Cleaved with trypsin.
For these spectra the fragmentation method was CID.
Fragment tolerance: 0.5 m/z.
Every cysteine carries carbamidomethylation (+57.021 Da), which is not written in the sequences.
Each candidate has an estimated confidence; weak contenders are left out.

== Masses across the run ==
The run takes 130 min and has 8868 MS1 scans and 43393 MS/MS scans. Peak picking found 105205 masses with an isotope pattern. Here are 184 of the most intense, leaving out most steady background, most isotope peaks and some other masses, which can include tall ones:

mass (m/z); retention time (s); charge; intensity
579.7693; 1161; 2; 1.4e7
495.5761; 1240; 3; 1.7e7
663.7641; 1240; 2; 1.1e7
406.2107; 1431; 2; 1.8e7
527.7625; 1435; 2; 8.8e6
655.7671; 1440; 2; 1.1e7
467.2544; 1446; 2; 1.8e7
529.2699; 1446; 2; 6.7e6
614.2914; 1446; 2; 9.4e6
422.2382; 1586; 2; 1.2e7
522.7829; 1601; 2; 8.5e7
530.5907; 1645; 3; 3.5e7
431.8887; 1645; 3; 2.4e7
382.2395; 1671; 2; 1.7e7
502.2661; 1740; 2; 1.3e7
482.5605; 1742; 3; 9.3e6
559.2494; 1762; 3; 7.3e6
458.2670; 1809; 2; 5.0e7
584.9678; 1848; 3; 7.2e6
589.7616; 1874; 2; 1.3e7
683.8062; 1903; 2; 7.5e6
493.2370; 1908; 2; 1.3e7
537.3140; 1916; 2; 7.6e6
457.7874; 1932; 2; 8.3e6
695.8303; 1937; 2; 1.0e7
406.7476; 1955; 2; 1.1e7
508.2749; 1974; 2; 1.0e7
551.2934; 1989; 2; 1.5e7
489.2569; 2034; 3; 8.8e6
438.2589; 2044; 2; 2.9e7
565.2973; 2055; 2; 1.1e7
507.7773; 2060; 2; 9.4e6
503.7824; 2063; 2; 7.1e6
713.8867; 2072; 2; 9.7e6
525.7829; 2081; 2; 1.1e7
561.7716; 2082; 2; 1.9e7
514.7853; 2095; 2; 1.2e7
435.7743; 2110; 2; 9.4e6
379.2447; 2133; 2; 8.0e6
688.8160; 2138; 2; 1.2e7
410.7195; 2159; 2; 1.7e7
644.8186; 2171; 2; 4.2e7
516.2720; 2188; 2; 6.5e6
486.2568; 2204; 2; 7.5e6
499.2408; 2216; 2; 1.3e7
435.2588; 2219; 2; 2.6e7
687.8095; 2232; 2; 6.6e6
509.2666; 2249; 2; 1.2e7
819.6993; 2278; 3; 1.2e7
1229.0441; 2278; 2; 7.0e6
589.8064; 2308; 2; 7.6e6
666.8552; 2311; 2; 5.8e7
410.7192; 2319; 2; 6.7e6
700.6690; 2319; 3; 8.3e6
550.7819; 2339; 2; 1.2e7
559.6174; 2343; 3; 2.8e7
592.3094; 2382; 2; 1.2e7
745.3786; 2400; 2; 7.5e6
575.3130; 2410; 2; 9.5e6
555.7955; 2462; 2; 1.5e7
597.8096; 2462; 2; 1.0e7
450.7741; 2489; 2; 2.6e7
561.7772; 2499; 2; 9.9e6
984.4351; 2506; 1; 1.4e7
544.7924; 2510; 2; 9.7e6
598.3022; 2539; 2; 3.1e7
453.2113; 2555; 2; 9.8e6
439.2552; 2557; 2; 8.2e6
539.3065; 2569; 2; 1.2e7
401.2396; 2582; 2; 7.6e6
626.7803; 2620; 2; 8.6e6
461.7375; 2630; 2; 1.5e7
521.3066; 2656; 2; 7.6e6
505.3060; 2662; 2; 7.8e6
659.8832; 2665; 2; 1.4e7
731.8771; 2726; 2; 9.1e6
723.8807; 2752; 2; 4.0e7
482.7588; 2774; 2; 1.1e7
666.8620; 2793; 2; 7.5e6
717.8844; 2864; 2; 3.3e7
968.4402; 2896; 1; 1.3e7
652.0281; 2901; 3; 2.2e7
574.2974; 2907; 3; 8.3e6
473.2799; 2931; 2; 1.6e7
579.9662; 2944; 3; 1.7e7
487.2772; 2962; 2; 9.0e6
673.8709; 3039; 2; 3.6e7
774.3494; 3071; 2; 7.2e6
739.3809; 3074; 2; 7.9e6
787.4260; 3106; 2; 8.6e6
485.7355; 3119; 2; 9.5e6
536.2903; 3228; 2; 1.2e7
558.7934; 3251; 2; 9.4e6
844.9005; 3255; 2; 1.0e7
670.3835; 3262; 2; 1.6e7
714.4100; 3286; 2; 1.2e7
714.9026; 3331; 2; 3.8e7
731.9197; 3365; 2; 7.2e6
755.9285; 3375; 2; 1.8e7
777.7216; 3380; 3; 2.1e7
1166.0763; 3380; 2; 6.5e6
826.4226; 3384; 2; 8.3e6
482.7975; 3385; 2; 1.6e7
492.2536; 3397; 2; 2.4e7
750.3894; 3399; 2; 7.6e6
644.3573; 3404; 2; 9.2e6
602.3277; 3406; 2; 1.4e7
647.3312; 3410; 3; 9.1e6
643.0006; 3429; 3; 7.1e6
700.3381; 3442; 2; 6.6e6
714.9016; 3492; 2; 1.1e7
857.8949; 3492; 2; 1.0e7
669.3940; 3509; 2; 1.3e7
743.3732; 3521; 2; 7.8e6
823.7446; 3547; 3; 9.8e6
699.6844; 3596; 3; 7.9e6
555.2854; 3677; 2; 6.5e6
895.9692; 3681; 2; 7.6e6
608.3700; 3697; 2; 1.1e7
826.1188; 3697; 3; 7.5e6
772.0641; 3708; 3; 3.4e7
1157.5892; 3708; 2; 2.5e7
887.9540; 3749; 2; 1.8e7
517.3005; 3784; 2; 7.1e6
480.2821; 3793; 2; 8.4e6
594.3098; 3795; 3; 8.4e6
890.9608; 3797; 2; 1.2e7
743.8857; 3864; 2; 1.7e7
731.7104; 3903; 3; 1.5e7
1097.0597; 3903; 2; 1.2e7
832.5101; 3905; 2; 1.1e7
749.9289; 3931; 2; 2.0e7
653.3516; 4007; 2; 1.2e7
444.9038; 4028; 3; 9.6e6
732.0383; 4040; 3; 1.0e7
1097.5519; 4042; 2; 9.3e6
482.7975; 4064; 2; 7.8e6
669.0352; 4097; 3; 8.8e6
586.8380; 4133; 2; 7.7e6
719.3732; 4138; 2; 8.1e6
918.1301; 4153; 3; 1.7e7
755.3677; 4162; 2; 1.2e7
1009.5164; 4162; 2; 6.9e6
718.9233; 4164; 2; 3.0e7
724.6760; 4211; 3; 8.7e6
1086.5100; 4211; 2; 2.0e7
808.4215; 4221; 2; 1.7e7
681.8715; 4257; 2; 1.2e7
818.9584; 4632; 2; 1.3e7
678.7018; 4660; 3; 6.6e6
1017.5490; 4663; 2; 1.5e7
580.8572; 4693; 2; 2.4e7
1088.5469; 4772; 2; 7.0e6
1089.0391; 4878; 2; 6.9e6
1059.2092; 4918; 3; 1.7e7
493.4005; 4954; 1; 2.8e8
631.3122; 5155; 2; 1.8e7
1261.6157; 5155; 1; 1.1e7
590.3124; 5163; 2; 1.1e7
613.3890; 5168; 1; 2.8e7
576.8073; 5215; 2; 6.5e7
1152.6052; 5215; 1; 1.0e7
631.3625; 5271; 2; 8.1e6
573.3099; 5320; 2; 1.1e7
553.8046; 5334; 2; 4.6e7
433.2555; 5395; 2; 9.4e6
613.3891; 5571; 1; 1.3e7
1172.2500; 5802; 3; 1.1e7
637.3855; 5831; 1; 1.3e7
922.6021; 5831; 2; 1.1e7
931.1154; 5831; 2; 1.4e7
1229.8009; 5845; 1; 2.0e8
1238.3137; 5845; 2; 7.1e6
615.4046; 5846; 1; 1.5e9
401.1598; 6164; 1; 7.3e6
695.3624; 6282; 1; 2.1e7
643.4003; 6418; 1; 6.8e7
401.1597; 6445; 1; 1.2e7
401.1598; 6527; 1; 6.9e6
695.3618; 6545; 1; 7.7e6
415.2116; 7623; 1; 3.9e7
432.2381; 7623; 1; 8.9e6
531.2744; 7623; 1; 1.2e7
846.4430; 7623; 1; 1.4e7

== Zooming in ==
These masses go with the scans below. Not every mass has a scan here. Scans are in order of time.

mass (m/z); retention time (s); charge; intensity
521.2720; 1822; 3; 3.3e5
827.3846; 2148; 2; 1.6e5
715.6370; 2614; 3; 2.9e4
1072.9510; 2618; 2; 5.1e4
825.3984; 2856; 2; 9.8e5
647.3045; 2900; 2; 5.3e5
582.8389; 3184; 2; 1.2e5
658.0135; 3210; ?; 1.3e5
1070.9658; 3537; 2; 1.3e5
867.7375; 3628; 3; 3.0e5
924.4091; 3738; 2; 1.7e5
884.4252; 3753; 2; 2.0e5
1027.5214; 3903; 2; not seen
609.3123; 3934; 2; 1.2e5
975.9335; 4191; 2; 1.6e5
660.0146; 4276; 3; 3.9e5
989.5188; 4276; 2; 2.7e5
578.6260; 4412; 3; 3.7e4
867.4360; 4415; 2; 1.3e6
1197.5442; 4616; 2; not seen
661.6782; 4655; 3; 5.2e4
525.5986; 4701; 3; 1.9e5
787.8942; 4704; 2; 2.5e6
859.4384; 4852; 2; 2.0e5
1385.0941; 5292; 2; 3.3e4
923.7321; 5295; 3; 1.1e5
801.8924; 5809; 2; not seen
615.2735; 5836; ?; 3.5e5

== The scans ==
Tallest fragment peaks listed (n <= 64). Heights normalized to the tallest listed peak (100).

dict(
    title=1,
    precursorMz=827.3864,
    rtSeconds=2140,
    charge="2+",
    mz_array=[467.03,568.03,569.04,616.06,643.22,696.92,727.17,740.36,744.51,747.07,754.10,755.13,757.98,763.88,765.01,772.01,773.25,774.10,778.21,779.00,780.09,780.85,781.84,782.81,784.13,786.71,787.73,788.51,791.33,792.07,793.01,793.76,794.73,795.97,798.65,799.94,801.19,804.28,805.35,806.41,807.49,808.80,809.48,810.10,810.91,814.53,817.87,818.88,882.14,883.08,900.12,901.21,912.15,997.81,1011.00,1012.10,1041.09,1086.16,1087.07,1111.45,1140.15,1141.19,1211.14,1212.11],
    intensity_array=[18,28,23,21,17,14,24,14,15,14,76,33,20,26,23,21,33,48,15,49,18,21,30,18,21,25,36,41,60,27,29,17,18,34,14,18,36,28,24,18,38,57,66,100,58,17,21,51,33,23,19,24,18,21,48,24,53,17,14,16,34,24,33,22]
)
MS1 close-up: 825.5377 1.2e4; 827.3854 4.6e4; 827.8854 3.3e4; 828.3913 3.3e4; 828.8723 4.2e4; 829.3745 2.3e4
Identified fragments: y3 = 467.03; y4 = 568.03; y5 = 696.92; y6 = 754.10; y7 = 882.14; y8 = 1011.00; y9 = 1140.15; y10 = 1211.14; y12²⁺ = 727.17; b6 = 643.22; b7 = 772.01; b8 = 900.12; b10 = 1086.16; y6 13C = 755.13; y7 13C = 883.08; y8 13C = 1012.10; b10 13C = 1087.07; y9 13C = 1141.19; y10 13C = 1212.11
Top hit: LSELAEEQGETYER (near certain)

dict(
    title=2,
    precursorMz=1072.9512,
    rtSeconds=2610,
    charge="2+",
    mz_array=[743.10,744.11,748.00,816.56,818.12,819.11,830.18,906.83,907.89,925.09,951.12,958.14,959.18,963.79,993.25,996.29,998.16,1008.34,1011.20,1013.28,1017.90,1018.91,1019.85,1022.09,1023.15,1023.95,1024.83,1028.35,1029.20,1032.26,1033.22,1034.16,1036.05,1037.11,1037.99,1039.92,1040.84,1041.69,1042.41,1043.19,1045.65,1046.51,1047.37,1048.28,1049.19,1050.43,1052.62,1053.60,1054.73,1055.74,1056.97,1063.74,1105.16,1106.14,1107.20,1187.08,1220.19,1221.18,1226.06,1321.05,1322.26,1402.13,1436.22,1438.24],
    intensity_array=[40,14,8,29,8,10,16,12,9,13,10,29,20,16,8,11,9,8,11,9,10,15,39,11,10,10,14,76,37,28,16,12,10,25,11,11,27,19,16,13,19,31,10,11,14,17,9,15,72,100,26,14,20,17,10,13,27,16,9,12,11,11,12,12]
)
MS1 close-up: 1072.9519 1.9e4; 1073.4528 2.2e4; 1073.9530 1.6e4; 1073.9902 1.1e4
Identified fragments: y8 = 925.09; y10 = 1187.08; y12 = 1402.13; b7 = 743.10; b8 = 830.18; b9 = 958.14; b10 = 1105.16; b11 = 1220.19; b18²⁺ = 1028.35; p-H2O²⁺ = 1063.74; b7 13C = 744.11; b9 13C = 959.18; b10 13C = 1106.14; b11 13C = 1221.18
Top hit: RGSAANWSQFDTDTQM[+15.9949]NEA (near certain)

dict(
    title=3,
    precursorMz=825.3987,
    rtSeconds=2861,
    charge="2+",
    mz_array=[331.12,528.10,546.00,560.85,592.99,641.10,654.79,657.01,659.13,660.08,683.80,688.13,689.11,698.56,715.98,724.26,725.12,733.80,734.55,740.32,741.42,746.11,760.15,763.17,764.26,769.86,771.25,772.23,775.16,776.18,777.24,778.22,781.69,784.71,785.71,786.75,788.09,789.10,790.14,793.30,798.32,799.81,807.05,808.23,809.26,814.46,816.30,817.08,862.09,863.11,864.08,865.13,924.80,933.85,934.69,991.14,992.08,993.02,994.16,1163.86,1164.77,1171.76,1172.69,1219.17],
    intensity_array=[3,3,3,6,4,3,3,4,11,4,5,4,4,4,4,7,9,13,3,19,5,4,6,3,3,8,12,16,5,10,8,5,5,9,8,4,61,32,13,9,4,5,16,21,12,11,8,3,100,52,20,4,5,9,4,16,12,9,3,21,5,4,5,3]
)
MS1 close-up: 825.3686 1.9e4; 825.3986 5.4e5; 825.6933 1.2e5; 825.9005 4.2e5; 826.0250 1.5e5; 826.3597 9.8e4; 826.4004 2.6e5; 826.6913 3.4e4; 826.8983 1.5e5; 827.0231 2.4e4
Identified fragments: y8 = 862.09; y9 = 991.14; y12²⁺ = 683.80; y13²⁺ = 740.32; b5 = 546.00; b6 = 659.13; b7 = 788.09; b5-H2O = 528.10; b6-H2O = 641.10; a7 = 760.15; p-H2O²⁺ = 816.30; b6 13C = 660.08; b7 13C = 789.10; y8 13C = 863.11; y9 13C = 992.08
Top hit: AVLM[+15.9949]DLEPGTM[+15.9949]DAVR (toss-up)

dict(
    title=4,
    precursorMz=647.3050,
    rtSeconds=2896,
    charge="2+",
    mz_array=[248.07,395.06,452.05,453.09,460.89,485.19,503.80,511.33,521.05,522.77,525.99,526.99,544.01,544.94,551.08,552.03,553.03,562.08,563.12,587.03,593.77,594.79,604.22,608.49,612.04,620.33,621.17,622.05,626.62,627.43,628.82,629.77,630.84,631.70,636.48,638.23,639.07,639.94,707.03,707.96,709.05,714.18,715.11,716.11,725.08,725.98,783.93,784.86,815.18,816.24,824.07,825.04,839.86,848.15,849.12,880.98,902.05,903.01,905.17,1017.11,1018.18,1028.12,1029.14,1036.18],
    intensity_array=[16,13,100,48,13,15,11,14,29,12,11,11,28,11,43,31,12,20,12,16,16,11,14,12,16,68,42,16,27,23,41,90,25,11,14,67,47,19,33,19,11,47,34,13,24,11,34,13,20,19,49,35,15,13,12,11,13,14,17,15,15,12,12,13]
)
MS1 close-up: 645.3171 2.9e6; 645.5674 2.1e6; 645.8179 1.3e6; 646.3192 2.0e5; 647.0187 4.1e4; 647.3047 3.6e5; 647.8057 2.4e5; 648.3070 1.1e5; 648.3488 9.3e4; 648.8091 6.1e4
Identified fragments: y2 = 248.07; y3 = 395.06; y4 = 452.05; y5 = 551.08; y6 = 714.18; y7 = 815.18; b4-H2O = 460.89; b5-H2O = 562.08; b6-H2O = 725.08; b7-H2O = 824.07; p-H2O²⁺ = 638.23; b6-H2O 13C = 725.98
Top hit: EFDSTYVGFTK (near certain)

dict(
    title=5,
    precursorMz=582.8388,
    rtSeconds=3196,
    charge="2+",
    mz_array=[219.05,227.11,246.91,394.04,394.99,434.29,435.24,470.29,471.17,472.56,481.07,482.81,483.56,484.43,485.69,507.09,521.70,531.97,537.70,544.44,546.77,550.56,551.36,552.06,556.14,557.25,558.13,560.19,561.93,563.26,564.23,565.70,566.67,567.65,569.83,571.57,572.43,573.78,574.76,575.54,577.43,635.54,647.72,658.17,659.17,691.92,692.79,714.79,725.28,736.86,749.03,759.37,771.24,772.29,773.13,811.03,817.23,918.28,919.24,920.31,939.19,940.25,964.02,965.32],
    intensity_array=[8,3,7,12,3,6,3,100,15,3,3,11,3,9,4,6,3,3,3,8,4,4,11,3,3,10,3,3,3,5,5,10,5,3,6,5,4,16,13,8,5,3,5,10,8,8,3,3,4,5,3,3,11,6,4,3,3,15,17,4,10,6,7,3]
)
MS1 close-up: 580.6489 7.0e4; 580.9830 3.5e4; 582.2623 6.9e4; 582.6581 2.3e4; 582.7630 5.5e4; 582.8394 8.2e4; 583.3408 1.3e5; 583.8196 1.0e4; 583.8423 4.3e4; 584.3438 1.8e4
Identified fragments: y5 = 557.25; y6 = 658.17; y7 = 771.24; y8 = 918.28; b2 = 246.91; b3 = 394.04; b4 = 507.09; a2 = 219.05; p-H2O²⁺ = 573.78; b3 13C = 394.99; y5 13C = 558.13; y7 13C = 772.29
Top hit: M[+15.9949]VFLTPTVIK (very likely)

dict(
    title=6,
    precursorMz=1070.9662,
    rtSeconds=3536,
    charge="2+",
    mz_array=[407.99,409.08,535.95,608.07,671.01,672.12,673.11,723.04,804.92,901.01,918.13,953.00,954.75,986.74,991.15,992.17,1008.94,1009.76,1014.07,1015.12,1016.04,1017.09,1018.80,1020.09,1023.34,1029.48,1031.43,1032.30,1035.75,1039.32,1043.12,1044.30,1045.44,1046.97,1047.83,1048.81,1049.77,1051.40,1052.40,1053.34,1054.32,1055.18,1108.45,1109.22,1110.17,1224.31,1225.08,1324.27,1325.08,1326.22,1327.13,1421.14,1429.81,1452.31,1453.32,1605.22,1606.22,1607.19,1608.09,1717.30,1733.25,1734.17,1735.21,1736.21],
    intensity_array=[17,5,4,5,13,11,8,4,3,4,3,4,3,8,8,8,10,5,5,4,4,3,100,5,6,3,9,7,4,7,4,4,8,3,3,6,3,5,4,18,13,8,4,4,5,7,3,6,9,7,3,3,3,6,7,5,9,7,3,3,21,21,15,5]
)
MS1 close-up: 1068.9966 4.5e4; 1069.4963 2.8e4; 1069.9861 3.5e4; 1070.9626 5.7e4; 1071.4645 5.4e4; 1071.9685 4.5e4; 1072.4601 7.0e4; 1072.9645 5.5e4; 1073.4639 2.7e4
Identified fragments: y3 = 407.99; y4 = 535.95; b8 = 918.13; y3 13C = 409.08
Top hit: NEEGNFNLNQM[+15.9949]NAIQPEY (very likely)

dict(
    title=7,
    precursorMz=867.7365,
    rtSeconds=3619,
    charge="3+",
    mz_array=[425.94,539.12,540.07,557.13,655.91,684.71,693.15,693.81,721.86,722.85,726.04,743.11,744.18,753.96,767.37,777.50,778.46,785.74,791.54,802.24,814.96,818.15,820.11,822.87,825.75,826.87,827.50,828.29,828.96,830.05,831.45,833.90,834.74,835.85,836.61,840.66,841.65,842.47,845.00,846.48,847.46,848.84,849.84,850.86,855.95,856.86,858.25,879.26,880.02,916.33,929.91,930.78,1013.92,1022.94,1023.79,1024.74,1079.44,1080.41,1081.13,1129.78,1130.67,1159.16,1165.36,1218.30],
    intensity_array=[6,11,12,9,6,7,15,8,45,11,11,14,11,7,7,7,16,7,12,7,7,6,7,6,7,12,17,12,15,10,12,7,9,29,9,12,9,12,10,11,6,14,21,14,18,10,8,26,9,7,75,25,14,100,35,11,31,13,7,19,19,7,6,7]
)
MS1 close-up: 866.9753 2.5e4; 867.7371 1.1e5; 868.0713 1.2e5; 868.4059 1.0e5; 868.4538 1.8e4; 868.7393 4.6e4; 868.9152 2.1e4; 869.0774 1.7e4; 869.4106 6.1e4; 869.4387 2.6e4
Identified fragments: y15²⁺ = 721.86; y16²⁺ = 778.46; y17²⁺ = 835.85; y18²⁺ = 879.26; y20²⁺ = 1022.94; y21²⁺ = 1079.44; y22²⁺ = 1129.78; y23³⁺ = 791.54; b5 = 557.13; b4-H2O = 425.94; b5-H2O = 539.12; b5-NH3 = 540.07; y8 or b6 = 743.11; y19²⁺ or b17²⁺ = 929.91
Top hit: DNLTLWTSDLPDEGDDAPKGDGAAK (very likely)

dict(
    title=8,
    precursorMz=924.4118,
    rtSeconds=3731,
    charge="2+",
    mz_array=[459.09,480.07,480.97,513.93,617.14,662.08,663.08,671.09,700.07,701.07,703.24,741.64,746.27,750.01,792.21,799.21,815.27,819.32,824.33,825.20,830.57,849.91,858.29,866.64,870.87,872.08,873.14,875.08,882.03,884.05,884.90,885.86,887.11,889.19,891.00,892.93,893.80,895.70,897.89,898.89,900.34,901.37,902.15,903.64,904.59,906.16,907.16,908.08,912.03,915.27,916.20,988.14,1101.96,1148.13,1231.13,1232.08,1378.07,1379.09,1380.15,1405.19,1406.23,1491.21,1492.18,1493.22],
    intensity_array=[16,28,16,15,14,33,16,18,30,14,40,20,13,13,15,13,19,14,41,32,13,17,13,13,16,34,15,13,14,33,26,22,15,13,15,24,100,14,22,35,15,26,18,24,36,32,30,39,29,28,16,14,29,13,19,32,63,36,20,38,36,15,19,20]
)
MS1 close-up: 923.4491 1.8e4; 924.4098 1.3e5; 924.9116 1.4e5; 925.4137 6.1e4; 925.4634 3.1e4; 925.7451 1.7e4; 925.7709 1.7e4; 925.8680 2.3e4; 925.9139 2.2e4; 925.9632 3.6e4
Identified fragments: y4 = 480.07; y6 = 700.07; y8 = 872.08; y10 = 1101.96; y11 = 1231.13; y12 = 1378.07; y13 = 1491.21; y15²⁺ = 824.33; b6 = 617.14; b11 = 1148.13; b7 or y13²⁺ = 746.27; y7 or y15-H2O²⁺ = 815.27; p-H2O²⁺ = 915.27; y6 13C = 701.07; y8 13C = 873.14; y12 13C = 1379.09
Top hit: AEGVLFEDDGDGYGFTR (near certain)

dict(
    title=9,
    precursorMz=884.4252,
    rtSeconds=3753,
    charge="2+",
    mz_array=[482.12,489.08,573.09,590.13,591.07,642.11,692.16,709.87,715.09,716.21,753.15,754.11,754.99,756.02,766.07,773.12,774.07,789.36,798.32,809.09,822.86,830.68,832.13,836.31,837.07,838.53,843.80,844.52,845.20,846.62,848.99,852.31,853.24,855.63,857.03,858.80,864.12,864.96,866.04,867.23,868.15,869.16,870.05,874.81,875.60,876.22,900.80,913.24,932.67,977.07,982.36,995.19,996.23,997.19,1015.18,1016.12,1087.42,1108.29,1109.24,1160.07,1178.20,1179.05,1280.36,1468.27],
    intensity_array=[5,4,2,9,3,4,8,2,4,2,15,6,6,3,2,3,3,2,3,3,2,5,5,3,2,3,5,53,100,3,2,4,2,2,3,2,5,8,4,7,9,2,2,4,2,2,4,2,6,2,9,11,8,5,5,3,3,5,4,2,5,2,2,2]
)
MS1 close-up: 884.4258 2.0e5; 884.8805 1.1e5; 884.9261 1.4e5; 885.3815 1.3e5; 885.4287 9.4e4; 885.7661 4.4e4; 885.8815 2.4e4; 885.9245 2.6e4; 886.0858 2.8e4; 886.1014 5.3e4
Identified fragments: y4 = 489.08; y5 = 590.13; y6 = 753.15; y8 = 995.19; y9 = 1108.29; y14²⁺ = 798.32; b8 = 773.12; b10 = 1015.18; b11 = 1178.20; y5-NH3 = 573.09; y7-H2O = 864.12; b7-H2O = 642.11; b9-H2O = 868.15; y5 13C = 591.07; y6 13C = 754.11; y8 13C = 996.23; b10 13C = 1016.12; y9 13C = 1109.24; b11 13C = 1179.05
Top hit: TAGADDEILEYTNSLR (very likely)

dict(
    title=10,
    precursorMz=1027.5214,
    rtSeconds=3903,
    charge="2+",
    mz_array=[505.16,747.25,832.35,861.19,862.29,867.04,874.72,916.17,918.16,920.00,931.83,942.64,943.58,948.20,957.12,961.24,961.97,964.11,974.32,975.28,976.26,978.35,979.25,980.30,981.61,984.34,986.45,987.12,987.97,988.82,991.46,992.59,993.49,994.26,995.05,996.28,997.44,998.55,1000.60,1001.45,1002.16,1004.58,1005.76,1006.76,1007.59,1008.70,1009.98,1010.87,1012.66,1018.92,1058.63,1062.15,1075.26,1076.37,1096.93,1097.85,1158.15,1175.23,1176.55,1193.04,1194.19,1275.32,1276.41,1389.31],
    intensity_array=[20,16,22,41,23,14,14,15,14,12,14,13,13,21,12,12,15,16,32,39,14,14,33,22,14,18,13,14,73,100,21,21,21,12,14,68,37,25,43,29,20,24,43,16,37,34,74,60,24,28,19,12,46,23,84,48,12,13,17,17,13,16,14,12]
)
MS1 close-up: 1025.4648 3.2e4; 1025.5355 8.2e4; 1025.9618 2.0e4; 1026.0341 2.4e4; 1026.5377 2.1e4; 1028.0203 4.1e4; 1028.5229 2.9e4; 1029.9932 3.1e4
Identified fragments: y5 = 505.16; y7 = 747.25; y8 = 861.19; y9 = 974.32; y10 = 1075.26; y12 = 1275.32; y16²⁺ = 874.72; b9 = 979.25; b9-H2O = 961.24; y8 13C = 862.29; b9 13C = 980.30; y10 13C = 1076.37; y12 13C = 1276.41
Top hit: AFSTEENSLTLNELGLTSK (near certain)

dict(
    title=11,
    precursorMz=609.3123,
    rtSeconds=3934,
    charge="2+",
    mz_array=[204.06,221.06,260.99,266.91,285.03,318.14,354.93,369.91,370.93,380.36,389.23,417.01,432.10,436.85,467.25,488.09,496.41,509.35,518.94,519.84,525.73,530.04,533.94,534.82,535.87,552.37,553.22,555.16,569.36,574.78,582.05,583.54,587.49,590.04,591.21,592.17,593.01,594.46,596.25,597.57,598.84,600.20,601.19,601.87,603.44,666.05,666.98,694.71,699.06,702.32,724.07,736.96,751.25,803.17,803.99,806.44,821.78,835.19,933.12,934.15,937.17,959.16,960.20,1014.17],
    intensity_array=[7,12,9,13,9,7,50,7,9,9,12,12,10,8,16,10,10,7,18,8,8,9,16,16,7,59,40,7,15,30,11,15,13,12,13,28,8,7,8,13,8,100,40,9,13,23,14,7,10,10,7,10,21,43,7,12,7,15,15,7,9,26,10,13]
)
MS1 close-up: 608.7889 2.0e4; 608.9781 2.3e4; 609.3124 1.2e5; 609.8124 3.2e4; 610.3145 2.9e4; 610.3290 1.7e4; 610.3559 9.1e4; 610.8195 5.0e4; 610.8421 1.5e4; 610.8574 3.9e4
Identified fragments: y2 = 204.06; y4 = 432.10; y5 = 518.94; y6 = 666.05; y9 = 933.12; y9²⁺ = 467.25; y11²⁺ = 552.37; b3 = 285.03; b7 = 699.06; b10 = 1014.17; b3-H2O = 266.91; b6-H2O = 533.94; p-H2O²⁺ = 600.20; y5 13C = 519.84; y9 13C = 934.15
Top hit: [+42.0106]-ANGPGLFSDIGK (very likely)

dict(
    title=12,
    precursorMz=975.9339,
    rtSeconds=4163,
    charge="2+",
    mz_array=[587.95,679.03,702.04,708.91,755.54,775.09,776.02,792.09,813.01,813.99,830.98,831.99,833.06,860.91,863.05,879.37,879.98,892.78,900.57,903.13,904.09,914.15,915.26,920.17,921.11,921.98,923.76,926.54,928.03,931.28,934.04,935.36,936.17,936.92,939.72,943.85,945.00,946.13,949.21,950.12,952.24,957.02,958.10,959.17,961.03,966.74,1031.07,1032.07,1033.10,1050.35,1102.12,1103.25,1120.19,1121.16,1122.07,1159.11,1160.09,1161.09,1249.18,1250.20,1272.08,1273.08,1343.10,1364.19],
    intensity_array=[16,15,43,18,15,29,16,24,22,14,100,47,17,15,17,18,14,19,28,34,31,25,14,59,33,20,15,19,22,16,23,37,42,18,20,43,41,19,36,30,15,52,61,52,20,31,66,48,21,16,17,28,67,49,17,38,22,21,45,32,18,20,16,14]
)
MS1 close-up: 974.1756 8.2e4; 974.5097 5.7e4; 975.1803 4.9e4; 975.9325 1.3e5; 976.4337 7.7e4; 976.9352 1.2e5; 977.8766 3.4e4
Identified fragments: y5 = 587.95; y6 = 702.04; y7 = 830.98; y9 = 1031.07; y10 = 1159.11; y11 = 1272.08; y12 = 1343.10; b6 = 679.03; b7 = 792.09; b8 = 920.17; b10 = 1120.19; b11 = 1249.18; y7-H2O = 813.01; b7-NH3 = 775.09; b10-NH3 = 1103.25; p-H2O²⁺ = 966.74; b7-NH3 13C = 776.02; y7-H2O 13C = 813.99; y7 13C = 831.99; b8 13C = 921.11; y9 13C = 1032.07; b10 13C = 1121.16; y10 13C = 1160.09; b11 13C = 1250.20
Top hit: FFANQALQSIENTM[+15.9949]M[+15.9949]SS (very likely)

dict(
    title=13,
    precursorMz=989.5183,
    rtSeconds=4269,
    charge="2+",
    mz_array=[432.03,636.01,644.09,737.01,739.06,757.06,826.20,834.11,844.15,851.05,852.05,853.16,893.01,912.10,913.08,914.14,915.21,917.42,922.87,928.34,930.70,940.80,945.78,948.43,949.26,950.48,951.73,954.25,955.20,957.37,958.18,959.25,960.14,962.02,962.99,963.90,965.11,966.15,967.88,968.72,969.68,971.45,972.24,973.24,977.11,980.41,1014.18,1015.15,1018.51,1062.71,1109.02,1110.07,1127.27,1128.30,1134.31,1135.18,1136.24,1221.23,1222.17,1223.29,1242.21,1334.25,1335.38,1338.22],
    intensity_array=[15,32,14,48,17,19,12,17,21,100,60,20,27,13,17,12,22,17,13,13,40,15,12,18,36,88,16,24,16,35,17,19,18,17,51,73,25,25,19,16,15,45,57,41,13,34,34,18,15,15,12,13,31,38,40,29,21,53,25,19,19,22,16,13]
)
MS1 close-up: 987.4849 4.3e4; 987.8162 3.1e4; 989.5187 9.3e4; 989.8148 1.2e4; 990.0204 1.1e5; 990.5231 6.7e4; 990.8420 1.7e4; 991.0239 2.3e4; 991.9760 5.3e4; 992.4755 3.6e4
Identified fragments: y4 = 432.03; y6 = 636.01; y7 = 737.01; y8 = 851.05; y11 = 1134.31; y12 = 1221.23; y18²⁺ = 945.78; b6 = 644.09; b7 = 757.06; b8 = 844.15; b10 = 1014.18; b11 = 1127.27; y8-NH3 = 834.11; b7-H2O = 739.06; b8-H2O = 826.20; p-H2O²⁺ = 980.41; y8 13C = 852.05; b10 13C = 1015.15; y11 13C = 1135.18; y12 13C = 1222.17
Top hit: SQSVEIISGLLNTGM[+15.9949]SVAR (near certain)

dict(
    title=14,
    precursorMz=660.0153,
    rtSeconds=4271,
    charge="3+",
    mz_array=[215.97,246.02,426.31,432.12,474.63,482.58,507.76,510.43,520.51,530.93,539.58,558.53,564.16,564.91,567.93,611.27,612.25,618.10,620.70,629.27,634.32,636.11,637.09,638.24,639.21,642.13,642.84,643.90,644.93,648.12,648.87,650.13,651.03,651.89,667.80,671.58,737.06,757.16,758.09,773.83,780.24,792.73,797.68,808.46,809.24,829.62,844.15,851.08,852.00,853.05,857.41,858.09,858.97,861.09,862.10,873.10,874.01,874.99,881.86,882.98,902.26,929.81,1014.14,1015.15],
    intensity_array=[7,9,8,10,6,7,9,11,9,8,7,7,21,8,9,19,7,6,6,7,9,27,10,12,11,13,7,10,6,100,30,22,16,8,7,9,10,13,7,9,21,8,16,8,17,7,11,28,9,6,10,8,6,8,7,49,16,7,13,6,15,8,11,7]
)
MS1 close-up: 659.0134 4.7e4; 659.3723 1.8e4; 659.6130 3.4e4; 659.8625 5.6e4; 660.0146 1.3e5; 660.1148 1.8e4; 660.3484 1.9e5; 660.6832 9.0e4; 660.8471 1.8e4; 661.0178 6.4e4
Same neutral mass as scan 13, at another charge and at about the same time. Recurring here: that scan's b6, b7, b8, b10, y4, y6, y7 and y8.
Identified fragments: y2 = 246.02; y4 = 432.12; y6 = 636.11; y7 = 737.06; y8 = 851.08; y9²⁺ = 482.58; y11²⁺ = 567.93; y12²⁺ = 611.27; y13²⁺ = 667.80; y17²⁺ = 881.86; b2 = 215.97; b5 = 530.93; b6 = 643.90; b7 = 757.16; b8 = 844.15; b10 = 1014.14; b10²⁺ = 507.76; b11²⁺ = 564.16; b13²⁺ = 671.58; b15²⁺ = 773.83; b18²⁺ = 902.26; y6-H2O = 618.10; y6 13C = 637.09; b7 13C = 758.09; y8 13C = 852.00; b10 13C = 1015.15
Top hit: SQSVEIISGLLNTGM[+15.9949]SVAR (near certain)

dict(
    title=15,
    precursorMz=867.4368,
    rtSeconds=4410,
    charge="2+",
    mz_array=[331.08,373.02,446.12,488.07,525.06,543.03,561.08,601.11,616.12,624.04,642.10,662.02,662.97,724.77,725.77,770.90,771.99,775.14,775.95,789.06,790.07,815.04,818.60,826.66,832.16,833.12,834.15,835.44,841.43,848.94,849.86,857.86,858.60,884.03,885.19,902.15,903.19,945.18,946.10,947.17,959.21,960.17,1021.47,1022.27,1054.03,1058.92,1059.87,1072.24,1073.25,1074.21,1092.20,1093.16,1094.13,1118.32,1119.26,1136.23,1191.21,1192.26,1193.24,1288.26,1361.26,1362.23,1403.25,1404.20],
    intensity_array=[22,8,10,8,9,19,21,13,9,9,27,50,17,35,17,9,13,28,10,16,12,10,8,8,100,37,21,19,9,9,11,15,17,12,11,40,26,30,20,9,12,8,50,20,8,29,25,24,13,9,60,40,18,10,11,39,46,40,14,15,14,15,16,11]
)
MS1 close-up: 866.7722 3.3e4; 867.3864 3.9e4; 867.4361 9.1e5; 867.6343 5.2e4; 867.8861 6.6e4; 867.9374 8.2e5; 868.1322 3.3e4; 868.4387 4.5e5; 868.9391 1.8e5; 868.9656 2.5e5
Identified fragments: y3 = 331.08; y4 = 446.12; y5 = 561.08; y6 = 662.02; y7 = 775.14; y8 = 832.16; y9 = 945.18; y10 = 1092.20; y11 = 1191.21; y13 = 1361.26; y14²⁺ = 724.77; b4 = 373.02; b6 = 543.03; b7 = 642.10; b8 = 789.06; b9 = 902.15; b10 = 959.21; b11 = 1072.24; b13 = 1288.26; b14 = 1403.25; y8-NH3 = 815.04; b6-H2O = 525.06; b7-H2O = 624.04; y6 13C = 662.97; y7 13C = 775.95; y8 13C = 833.12; b9 13C = 903.19; y9 13C = 946.10; b10 13C = 960.17; b11 13C = 1073.25; y10 13C = 1093.16; y11 13C = 1192.26; y13 13C = 1362.23; b14 13C = 1404.20
Top hit: DGLSGLVM[+15.9949]LGLTDDPSK (near certain)

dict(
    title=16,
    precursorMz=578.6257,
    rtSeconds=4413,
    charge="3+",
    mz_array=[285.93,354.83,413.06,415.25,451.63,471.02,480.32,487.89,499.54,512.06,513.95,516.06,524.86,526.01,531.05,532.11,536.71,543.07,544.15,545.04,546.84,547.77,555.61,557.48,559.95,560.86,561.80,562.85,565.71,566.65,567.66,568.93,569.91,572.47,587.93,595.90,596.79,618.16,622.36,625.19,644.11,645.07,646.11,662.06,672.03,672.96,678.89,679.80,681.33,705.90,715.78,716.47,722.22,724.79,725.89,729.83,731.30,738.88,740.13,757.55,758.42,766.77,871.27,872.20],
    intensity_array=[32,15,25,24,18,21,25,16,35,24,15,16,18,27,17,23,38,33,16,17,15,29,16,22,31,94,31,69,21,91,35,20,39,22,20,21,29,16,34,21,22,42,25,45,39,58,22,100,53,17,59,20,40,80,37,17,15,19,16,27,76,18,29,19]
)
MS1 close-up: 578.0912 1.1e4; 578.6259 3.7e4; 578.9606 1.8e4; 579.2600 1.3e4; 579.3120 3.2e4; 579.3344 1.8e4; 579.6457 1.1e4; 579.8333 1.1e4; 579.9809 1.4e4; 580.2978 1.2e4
Same neutral mass as scan 15, in a different charge state and at about the same time. Shared peaks include scan 15's b6, y5, y6 and y14²⁺.
Identified fragments: y5 = 560.86; y6 = 662.06; y10²⁺ = 546.84; y13²⁺ = 681.33; y14²⁺ = 724.79; b3 = 285.93; b6 = 543.07; b9²⁺ = 451.63; b10²⁺ = 480.32; b11²⁺ = 536.71; b13²⁺ or y6-NH3 = 645.07; y5 13C = 561.80
Top hit: DGLSGLVM[+15.9949]LGLTDDPSK (very likely)

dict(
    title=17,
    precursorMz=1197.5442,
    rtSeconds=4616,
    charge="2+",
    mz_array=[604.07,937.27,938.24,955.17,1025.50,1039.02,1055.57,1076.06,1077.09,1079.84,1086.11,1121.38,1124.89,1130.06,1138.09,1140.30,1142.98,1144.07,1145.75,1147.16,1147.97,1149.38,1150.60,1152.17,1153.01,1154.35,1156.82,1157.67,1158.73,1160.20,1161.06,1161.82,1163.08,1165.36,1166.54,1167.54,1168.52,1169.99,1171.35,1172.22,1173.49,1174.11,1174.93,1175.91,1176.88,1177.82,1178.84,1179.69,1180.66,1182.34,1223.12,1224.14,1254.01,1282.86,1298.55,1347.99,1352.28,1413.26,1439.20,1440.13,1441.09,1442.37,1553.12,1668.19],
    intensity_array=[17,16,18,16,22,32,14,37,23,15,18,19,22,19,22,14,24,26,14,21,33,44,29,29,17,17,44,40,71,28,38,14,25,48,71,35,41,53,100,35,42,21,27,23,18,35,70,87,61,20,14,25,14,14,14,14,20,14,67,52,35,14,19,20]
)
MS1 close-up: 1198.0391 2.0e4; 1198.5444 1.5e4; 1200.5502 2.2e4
Identified fragments: y4 = 604.07; y8 = 1076.06; y9 = 1223.12; y10 = 1352.28; y11 = 1439.20; b9 = 955.17; b11 = 1171.35; b9-H2O = 937.27; b9-NH3 = 938.24; b11-NH3 = 1154.35; y8 13C = 1077.09; b11 13C = 1172.22; y11 13C = 1440.13
Top hit: ELLANDADISEFDDELYFM[+15.9949]K (very likely)

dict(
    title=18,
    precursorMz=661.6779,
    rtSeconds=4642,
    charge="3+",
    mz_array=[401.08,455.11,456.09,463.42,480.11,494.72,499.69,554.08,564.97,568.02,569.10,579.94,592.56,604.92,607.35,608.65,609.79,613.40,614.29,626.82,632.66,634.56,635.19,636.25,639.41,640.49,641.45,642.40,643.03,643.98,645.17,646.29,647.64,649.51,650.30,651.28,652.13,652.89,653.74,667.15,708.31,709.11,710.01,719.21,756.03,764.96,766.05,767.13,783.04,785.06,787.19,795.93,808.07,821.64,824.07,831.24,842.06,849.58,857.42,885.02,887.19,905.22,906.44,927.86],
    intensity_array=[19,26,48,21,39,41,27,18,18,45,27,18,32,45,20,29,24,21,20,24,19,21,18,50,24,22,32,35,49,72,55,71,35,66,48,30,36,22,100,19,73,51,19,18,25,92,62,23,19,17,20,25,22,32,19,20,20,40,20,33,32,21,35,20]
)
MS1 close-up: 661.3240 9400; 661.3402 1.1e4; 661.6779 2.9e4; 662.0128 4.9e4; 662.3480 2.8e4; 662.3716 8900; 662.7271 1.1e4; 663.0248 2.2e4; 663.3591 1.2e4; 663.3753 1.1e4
Identified fragments: y4 = 480.11; y12²⁺ = 708.31; y13²⁺ = 764.96; y14²⁺ = 821.64; b16²⁺ = 795.93; b18²⁺ = 905.22
Top hit: GAAAAIIVYDITSQESFAR (near certain)

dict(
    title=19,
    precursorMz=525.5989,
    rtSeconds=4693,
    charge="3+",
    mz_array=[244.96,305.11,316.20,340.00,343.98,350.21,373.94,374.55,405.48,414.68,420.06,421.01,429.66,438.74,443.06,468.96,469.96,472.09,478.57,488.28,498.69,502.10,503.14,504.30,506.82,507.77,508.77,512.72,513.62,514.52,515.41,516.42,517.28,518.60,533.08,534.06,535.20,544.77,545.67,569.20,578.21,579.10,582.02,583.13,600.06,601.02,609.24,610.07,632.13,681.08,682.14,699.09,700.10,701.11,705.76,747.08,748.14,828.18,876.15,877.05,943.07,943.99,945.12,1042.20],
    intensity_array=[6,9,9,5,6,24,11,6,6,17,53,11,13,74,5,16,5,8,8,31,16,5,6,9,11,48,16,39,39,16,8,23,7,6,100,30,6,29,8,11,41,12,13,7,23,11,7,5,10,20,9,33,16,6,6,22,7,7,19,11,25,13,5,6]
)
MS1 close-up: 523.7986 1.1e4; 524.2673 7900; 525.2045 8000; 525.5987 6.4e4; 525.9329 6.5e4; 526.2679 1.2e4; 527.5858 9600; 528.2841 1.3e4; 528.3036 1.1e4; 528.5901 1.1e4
Identified fragments: y4 = 420.06; y5 = 533.08; y6 = 632.13; y7 = 747.08; y7²⁺ = 373.94; y8 = 876.15; y8²⁺ = 438.74; y9²⁺ = 488.28; y10²⁺ = 544.77; y11²⁺ = 609.24; b2 = 244.96; b5 = 600.06; b6 = 699.09; b7 = 828.18; b7²⁺ = 414.68; b8 = 943.07; b8²⁺ = 472.09; b9 = 1042.20; b10²⁺ = 578.21; y8-H2O²⁺ = 429.66; b3-H2O = 340.00; b4-H2O = 468.96; b5-H2O = 582.02; b6-H2O = 681.08; b7-H2O²⁺ = 405.48; b9-H2O²⁺ = 512.72; b10-H2O²⁺ = 569.20; b13-H2O²⁺ = 705.76; y4 13C = 421.01; b4-H2O 13C = 469.96; y5 13C = 534.06; b5 13C = 601.02; b6-H2O 13C = 682.14; b6 13C = 700.10; y7 13C = 748.14; y8 13C = 877.05; b8 13C = 943.99
Top hit: EDLELVEDVLDSAK (near certain)

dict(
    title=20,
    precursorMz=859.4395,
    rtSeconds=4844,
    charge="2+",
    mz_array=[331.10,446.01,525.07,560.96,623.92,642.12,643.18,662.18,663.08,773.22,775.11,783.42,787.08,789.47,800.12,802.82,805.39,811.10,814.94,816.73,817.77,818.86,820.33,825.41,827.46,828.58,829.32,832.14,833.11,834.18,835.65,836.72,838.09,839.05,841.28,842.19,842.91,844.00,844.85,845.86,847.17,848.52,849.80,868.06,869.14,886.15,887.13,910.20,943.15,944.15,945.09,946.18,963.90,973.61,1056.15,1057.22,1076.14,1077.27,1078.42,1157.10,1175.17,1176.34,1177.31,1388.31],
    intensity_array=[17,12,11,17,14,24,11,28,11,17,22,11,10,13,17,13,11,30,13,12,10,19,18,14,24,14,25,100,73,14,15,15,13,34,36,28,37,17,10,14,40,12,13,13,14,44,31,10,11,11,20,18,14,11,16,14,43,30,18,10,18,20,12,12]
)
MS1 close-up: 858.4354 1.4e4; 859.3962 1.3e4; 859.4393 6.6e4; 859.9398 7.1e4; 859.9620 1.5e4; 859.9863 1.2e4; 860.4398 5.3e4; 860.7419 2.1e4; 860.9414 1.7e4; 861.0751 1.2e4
Against scan 15, the neutral mass is about 15.99 Da lighter. Shared peaks include that scan's b7, y3, y4, y5, y6, y7, y8 and y9. Shifted by that mass: scan 15's b9 to 886.15, b10 to 943.15, b11 to 1056.15, y10 to 1076.14, y11 to 1175.17.
Identified fragments: y3 = 331.10; y4 = 446.01; y5 = 560.96; y6 = 662.18; y7 = 775.11; y8 = 832.14; y9 = 945.09; y10 = 1076.14; y11 = 1175.17; b7 = 642.12; b9 = 886.15; b10 = 943.15; b11 = 1056.15; b6-H2O = 525.07; b9-H2O = 868.06; b8 or y15²⁺ = 773.22; b7 13C = 643.18; y6 13C = 663.08; b9 13C = 887.13; y10 13C = 1077.27
Top hit: DGLSGLVMLGLTDDPSK (near certain)

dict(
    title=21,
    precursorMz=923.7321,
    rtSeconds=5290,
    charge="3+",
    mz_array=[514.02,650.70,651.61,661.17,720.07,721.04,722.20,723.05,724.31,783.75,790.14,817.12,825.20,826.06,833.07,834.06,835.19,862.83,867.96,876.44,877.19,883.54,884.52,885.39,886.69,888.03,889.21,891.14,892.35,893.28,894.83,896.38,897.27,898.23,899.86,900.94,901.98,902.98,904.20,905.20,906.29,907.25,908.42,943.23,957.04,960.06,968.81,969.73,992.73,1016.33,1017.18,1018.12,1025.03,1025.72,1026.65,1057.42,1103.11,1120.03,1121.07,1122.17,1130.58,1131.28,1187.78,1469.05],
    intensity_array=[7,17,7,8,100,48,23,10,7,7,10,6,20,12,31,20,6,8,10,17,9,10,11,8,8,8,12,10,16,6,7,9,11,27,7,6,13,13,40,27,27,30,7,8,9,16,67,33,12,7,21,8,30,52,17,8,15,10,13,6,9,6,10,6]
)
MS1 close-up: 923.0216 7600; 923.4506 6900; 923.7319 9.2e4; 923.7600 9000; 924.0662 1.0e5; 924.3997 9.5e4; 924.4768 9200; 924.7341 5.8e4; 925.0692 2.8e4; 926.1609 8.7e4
Identified fragments: y6 = 720.07; y7 = 833.07; y8 = 904.20; y9 = 1017.18; y11²⁺ = 650.70; y12²⁺ = 724.31; y14²⁺ = 825.20; y15²⁺ = 907.25; b8 = 957.04; b9 = 1120.03; b13²⁺ = 783.75; b14²⁺ = 876.44; b16²⁺ = 968.81; b17²⁺ = 1025.72; b6-H2O = 661.17; b17-H2O²⁺ = 1016.33; b9-NH3 or y18²⁺ = 1103.11; y6 13C = 721.04; y7 13C = 834.06; y8 13C = 905.20; y9 13C = 1018.12
Top hit: DQSSFNDYYSDM[+15.9949]PWLALPFGDER (very likely)

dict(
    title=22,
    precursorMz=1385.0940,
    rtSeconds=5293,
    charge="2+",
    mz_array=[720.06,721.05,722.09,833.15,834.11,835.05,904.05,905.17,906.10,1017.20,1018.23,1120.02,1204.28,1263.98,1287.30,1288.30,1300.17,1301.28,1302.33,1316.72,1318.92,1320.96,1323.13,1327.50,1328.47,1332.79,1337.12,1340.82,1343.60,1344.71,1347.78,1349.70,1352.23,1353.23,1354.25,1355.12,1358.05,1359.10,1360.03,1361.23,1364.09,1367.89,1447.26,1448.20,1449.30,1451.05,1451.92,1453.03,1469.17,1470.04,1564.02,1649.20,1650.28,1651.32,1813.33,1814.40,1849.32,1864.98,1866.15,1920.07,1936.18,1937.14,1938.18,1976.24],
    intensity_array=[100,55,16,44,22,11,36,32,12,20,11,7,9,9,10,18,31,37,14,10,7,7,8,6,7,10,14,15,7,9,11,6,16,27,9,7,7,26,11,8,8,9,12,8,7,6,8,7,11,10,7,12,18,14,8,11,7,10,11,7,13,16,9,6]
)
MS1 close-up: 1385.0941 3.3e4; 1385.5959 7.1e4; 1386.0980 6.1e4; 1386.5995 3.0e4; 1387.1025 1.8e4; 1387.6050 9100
Same neutral mass as scan 21, at another charge and at about the same time. Recurring here: scan 21's b9, y6, y7, y8 and y9.
Identified fragments: y6 = 720.06; y7 = 833.15; y8 = 904.05; y9 = 1017.20; y12 = 1447.26; y22²⁺ = 1327.50; b9 = 1120.02; b12 = 1469.17; b12-H2O = 1451.05; y6 13C = 721.05; y7 13C = 834.11; y9 13C = 1018.23; y12 13C = 1448.20; b12 13C = 1470.04
Top hit: DQSSFNDYYSDM[+15.9949]PWLALPFGDER (very likely)

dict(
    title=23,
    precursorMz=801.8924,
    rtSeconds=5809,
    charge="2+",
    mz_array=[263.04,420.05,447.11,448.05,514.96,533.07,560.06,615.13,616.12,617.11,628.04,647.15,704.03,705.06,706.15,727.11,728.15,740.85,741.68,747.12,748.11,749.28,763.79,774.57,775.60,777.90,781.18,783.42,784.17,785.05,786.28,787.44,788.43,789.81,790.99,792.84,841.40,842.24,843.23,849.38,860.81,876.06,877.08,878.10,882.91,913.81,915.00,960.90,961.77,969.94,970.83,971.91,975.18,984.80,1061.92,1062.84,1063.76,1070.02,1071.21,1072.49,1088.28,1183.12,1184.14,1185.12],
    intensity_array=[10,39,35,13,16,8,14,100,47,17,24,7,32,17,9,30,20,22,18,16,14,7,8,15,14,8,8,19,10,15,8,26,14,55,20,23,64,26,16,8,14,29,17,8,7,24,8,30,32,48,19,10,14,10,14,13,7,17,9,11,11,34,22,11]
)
Relative to scan 19, the neutral mass is about 28.00 Da heavier. The peaks in common include scan 19's y4, y5 and y7. Moved by the same mass: scan 19's b5 to 628.04, b6 to 727.11.
Identified fragments: y4 = 420.05; y5 = 533.07; y7 = 747.12; y9 = 975.18; y10 = 1088.28; b4 = 514.96; b5 = 628.04; b6 = 727.11; y6-NH3 = 615.13; p-H2O²⁺ = 792.84; y6-NH3 13C = 616.12
Top hit: [+27.9949]-EDLELVEDVLDSAK (very likely)

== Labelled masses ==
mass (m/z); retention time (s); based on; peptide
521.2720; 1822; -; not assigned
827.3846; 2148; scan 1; LSELAEEQGETYER
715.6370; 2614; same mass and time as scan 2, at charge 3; RGSAANWSQFDTDTQM[+15.9949]NEA
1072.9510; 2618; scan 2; RGSAANWSQFDTDTQM[+15.9949]NEA
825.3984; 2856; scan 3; AVLM[+15.9949]DLEPGTM[+15.9949]DAVR (uncertain)
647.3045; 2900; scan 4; EFDSTYVGFTK
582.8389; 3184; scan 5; M[+15.9949]VFLTPTVIK
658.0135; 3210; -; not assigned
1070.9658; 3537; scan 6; NEEGNFNLNQM[+15.9949]NAIQPEY
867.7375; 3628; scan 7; DNLTLWTSDLPDEGDDAPKGDGAAK
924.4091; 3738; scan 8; AEGVLFEDDGDGYGFTR
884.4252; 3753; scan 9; TAGADDEILEYTNSLR
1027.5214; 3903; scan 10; AFSTEENSLTLNELGLTSK
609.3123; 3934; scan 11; [+42.0106]-ANGPGLFSDIGK
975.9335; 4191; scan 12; FFANQALQSIENTM[+15.9949]M[+15.9949]SS
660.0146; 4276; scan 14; SQSVEIISGLLNTGM[+15.9949]SVAR
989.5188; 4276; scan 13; SQSVEIISGLLNTGM[+15.9949]SVAR
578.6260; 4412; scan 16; DGLSGLVM[+15.9949]LGLTDDPSK
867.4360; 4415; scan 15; DGLSGLVM[+15.9949]LGLTDDPSK
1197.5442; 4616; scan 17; ELLANDADISEFDDELYFM[+15.9949]K
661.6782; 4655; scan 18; GAAAAIIVYDITSQESFAR
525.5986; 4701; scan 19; EDLELVEDVLDSAK
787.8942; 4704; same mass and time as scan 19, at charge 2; EDLELVEDVLDSAK
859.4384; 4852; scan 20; DGLSGLVMLGLTDDPSK
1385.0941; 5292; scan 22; DQSSFNDYYSDM[+15.9949]PWLALPFGDER
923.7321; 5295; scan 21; DQSSFNDYYSDM[+15.9949]PWLALPFGDER
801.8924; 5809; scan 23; [+27.9949]-EDLELVEDVLDSAK
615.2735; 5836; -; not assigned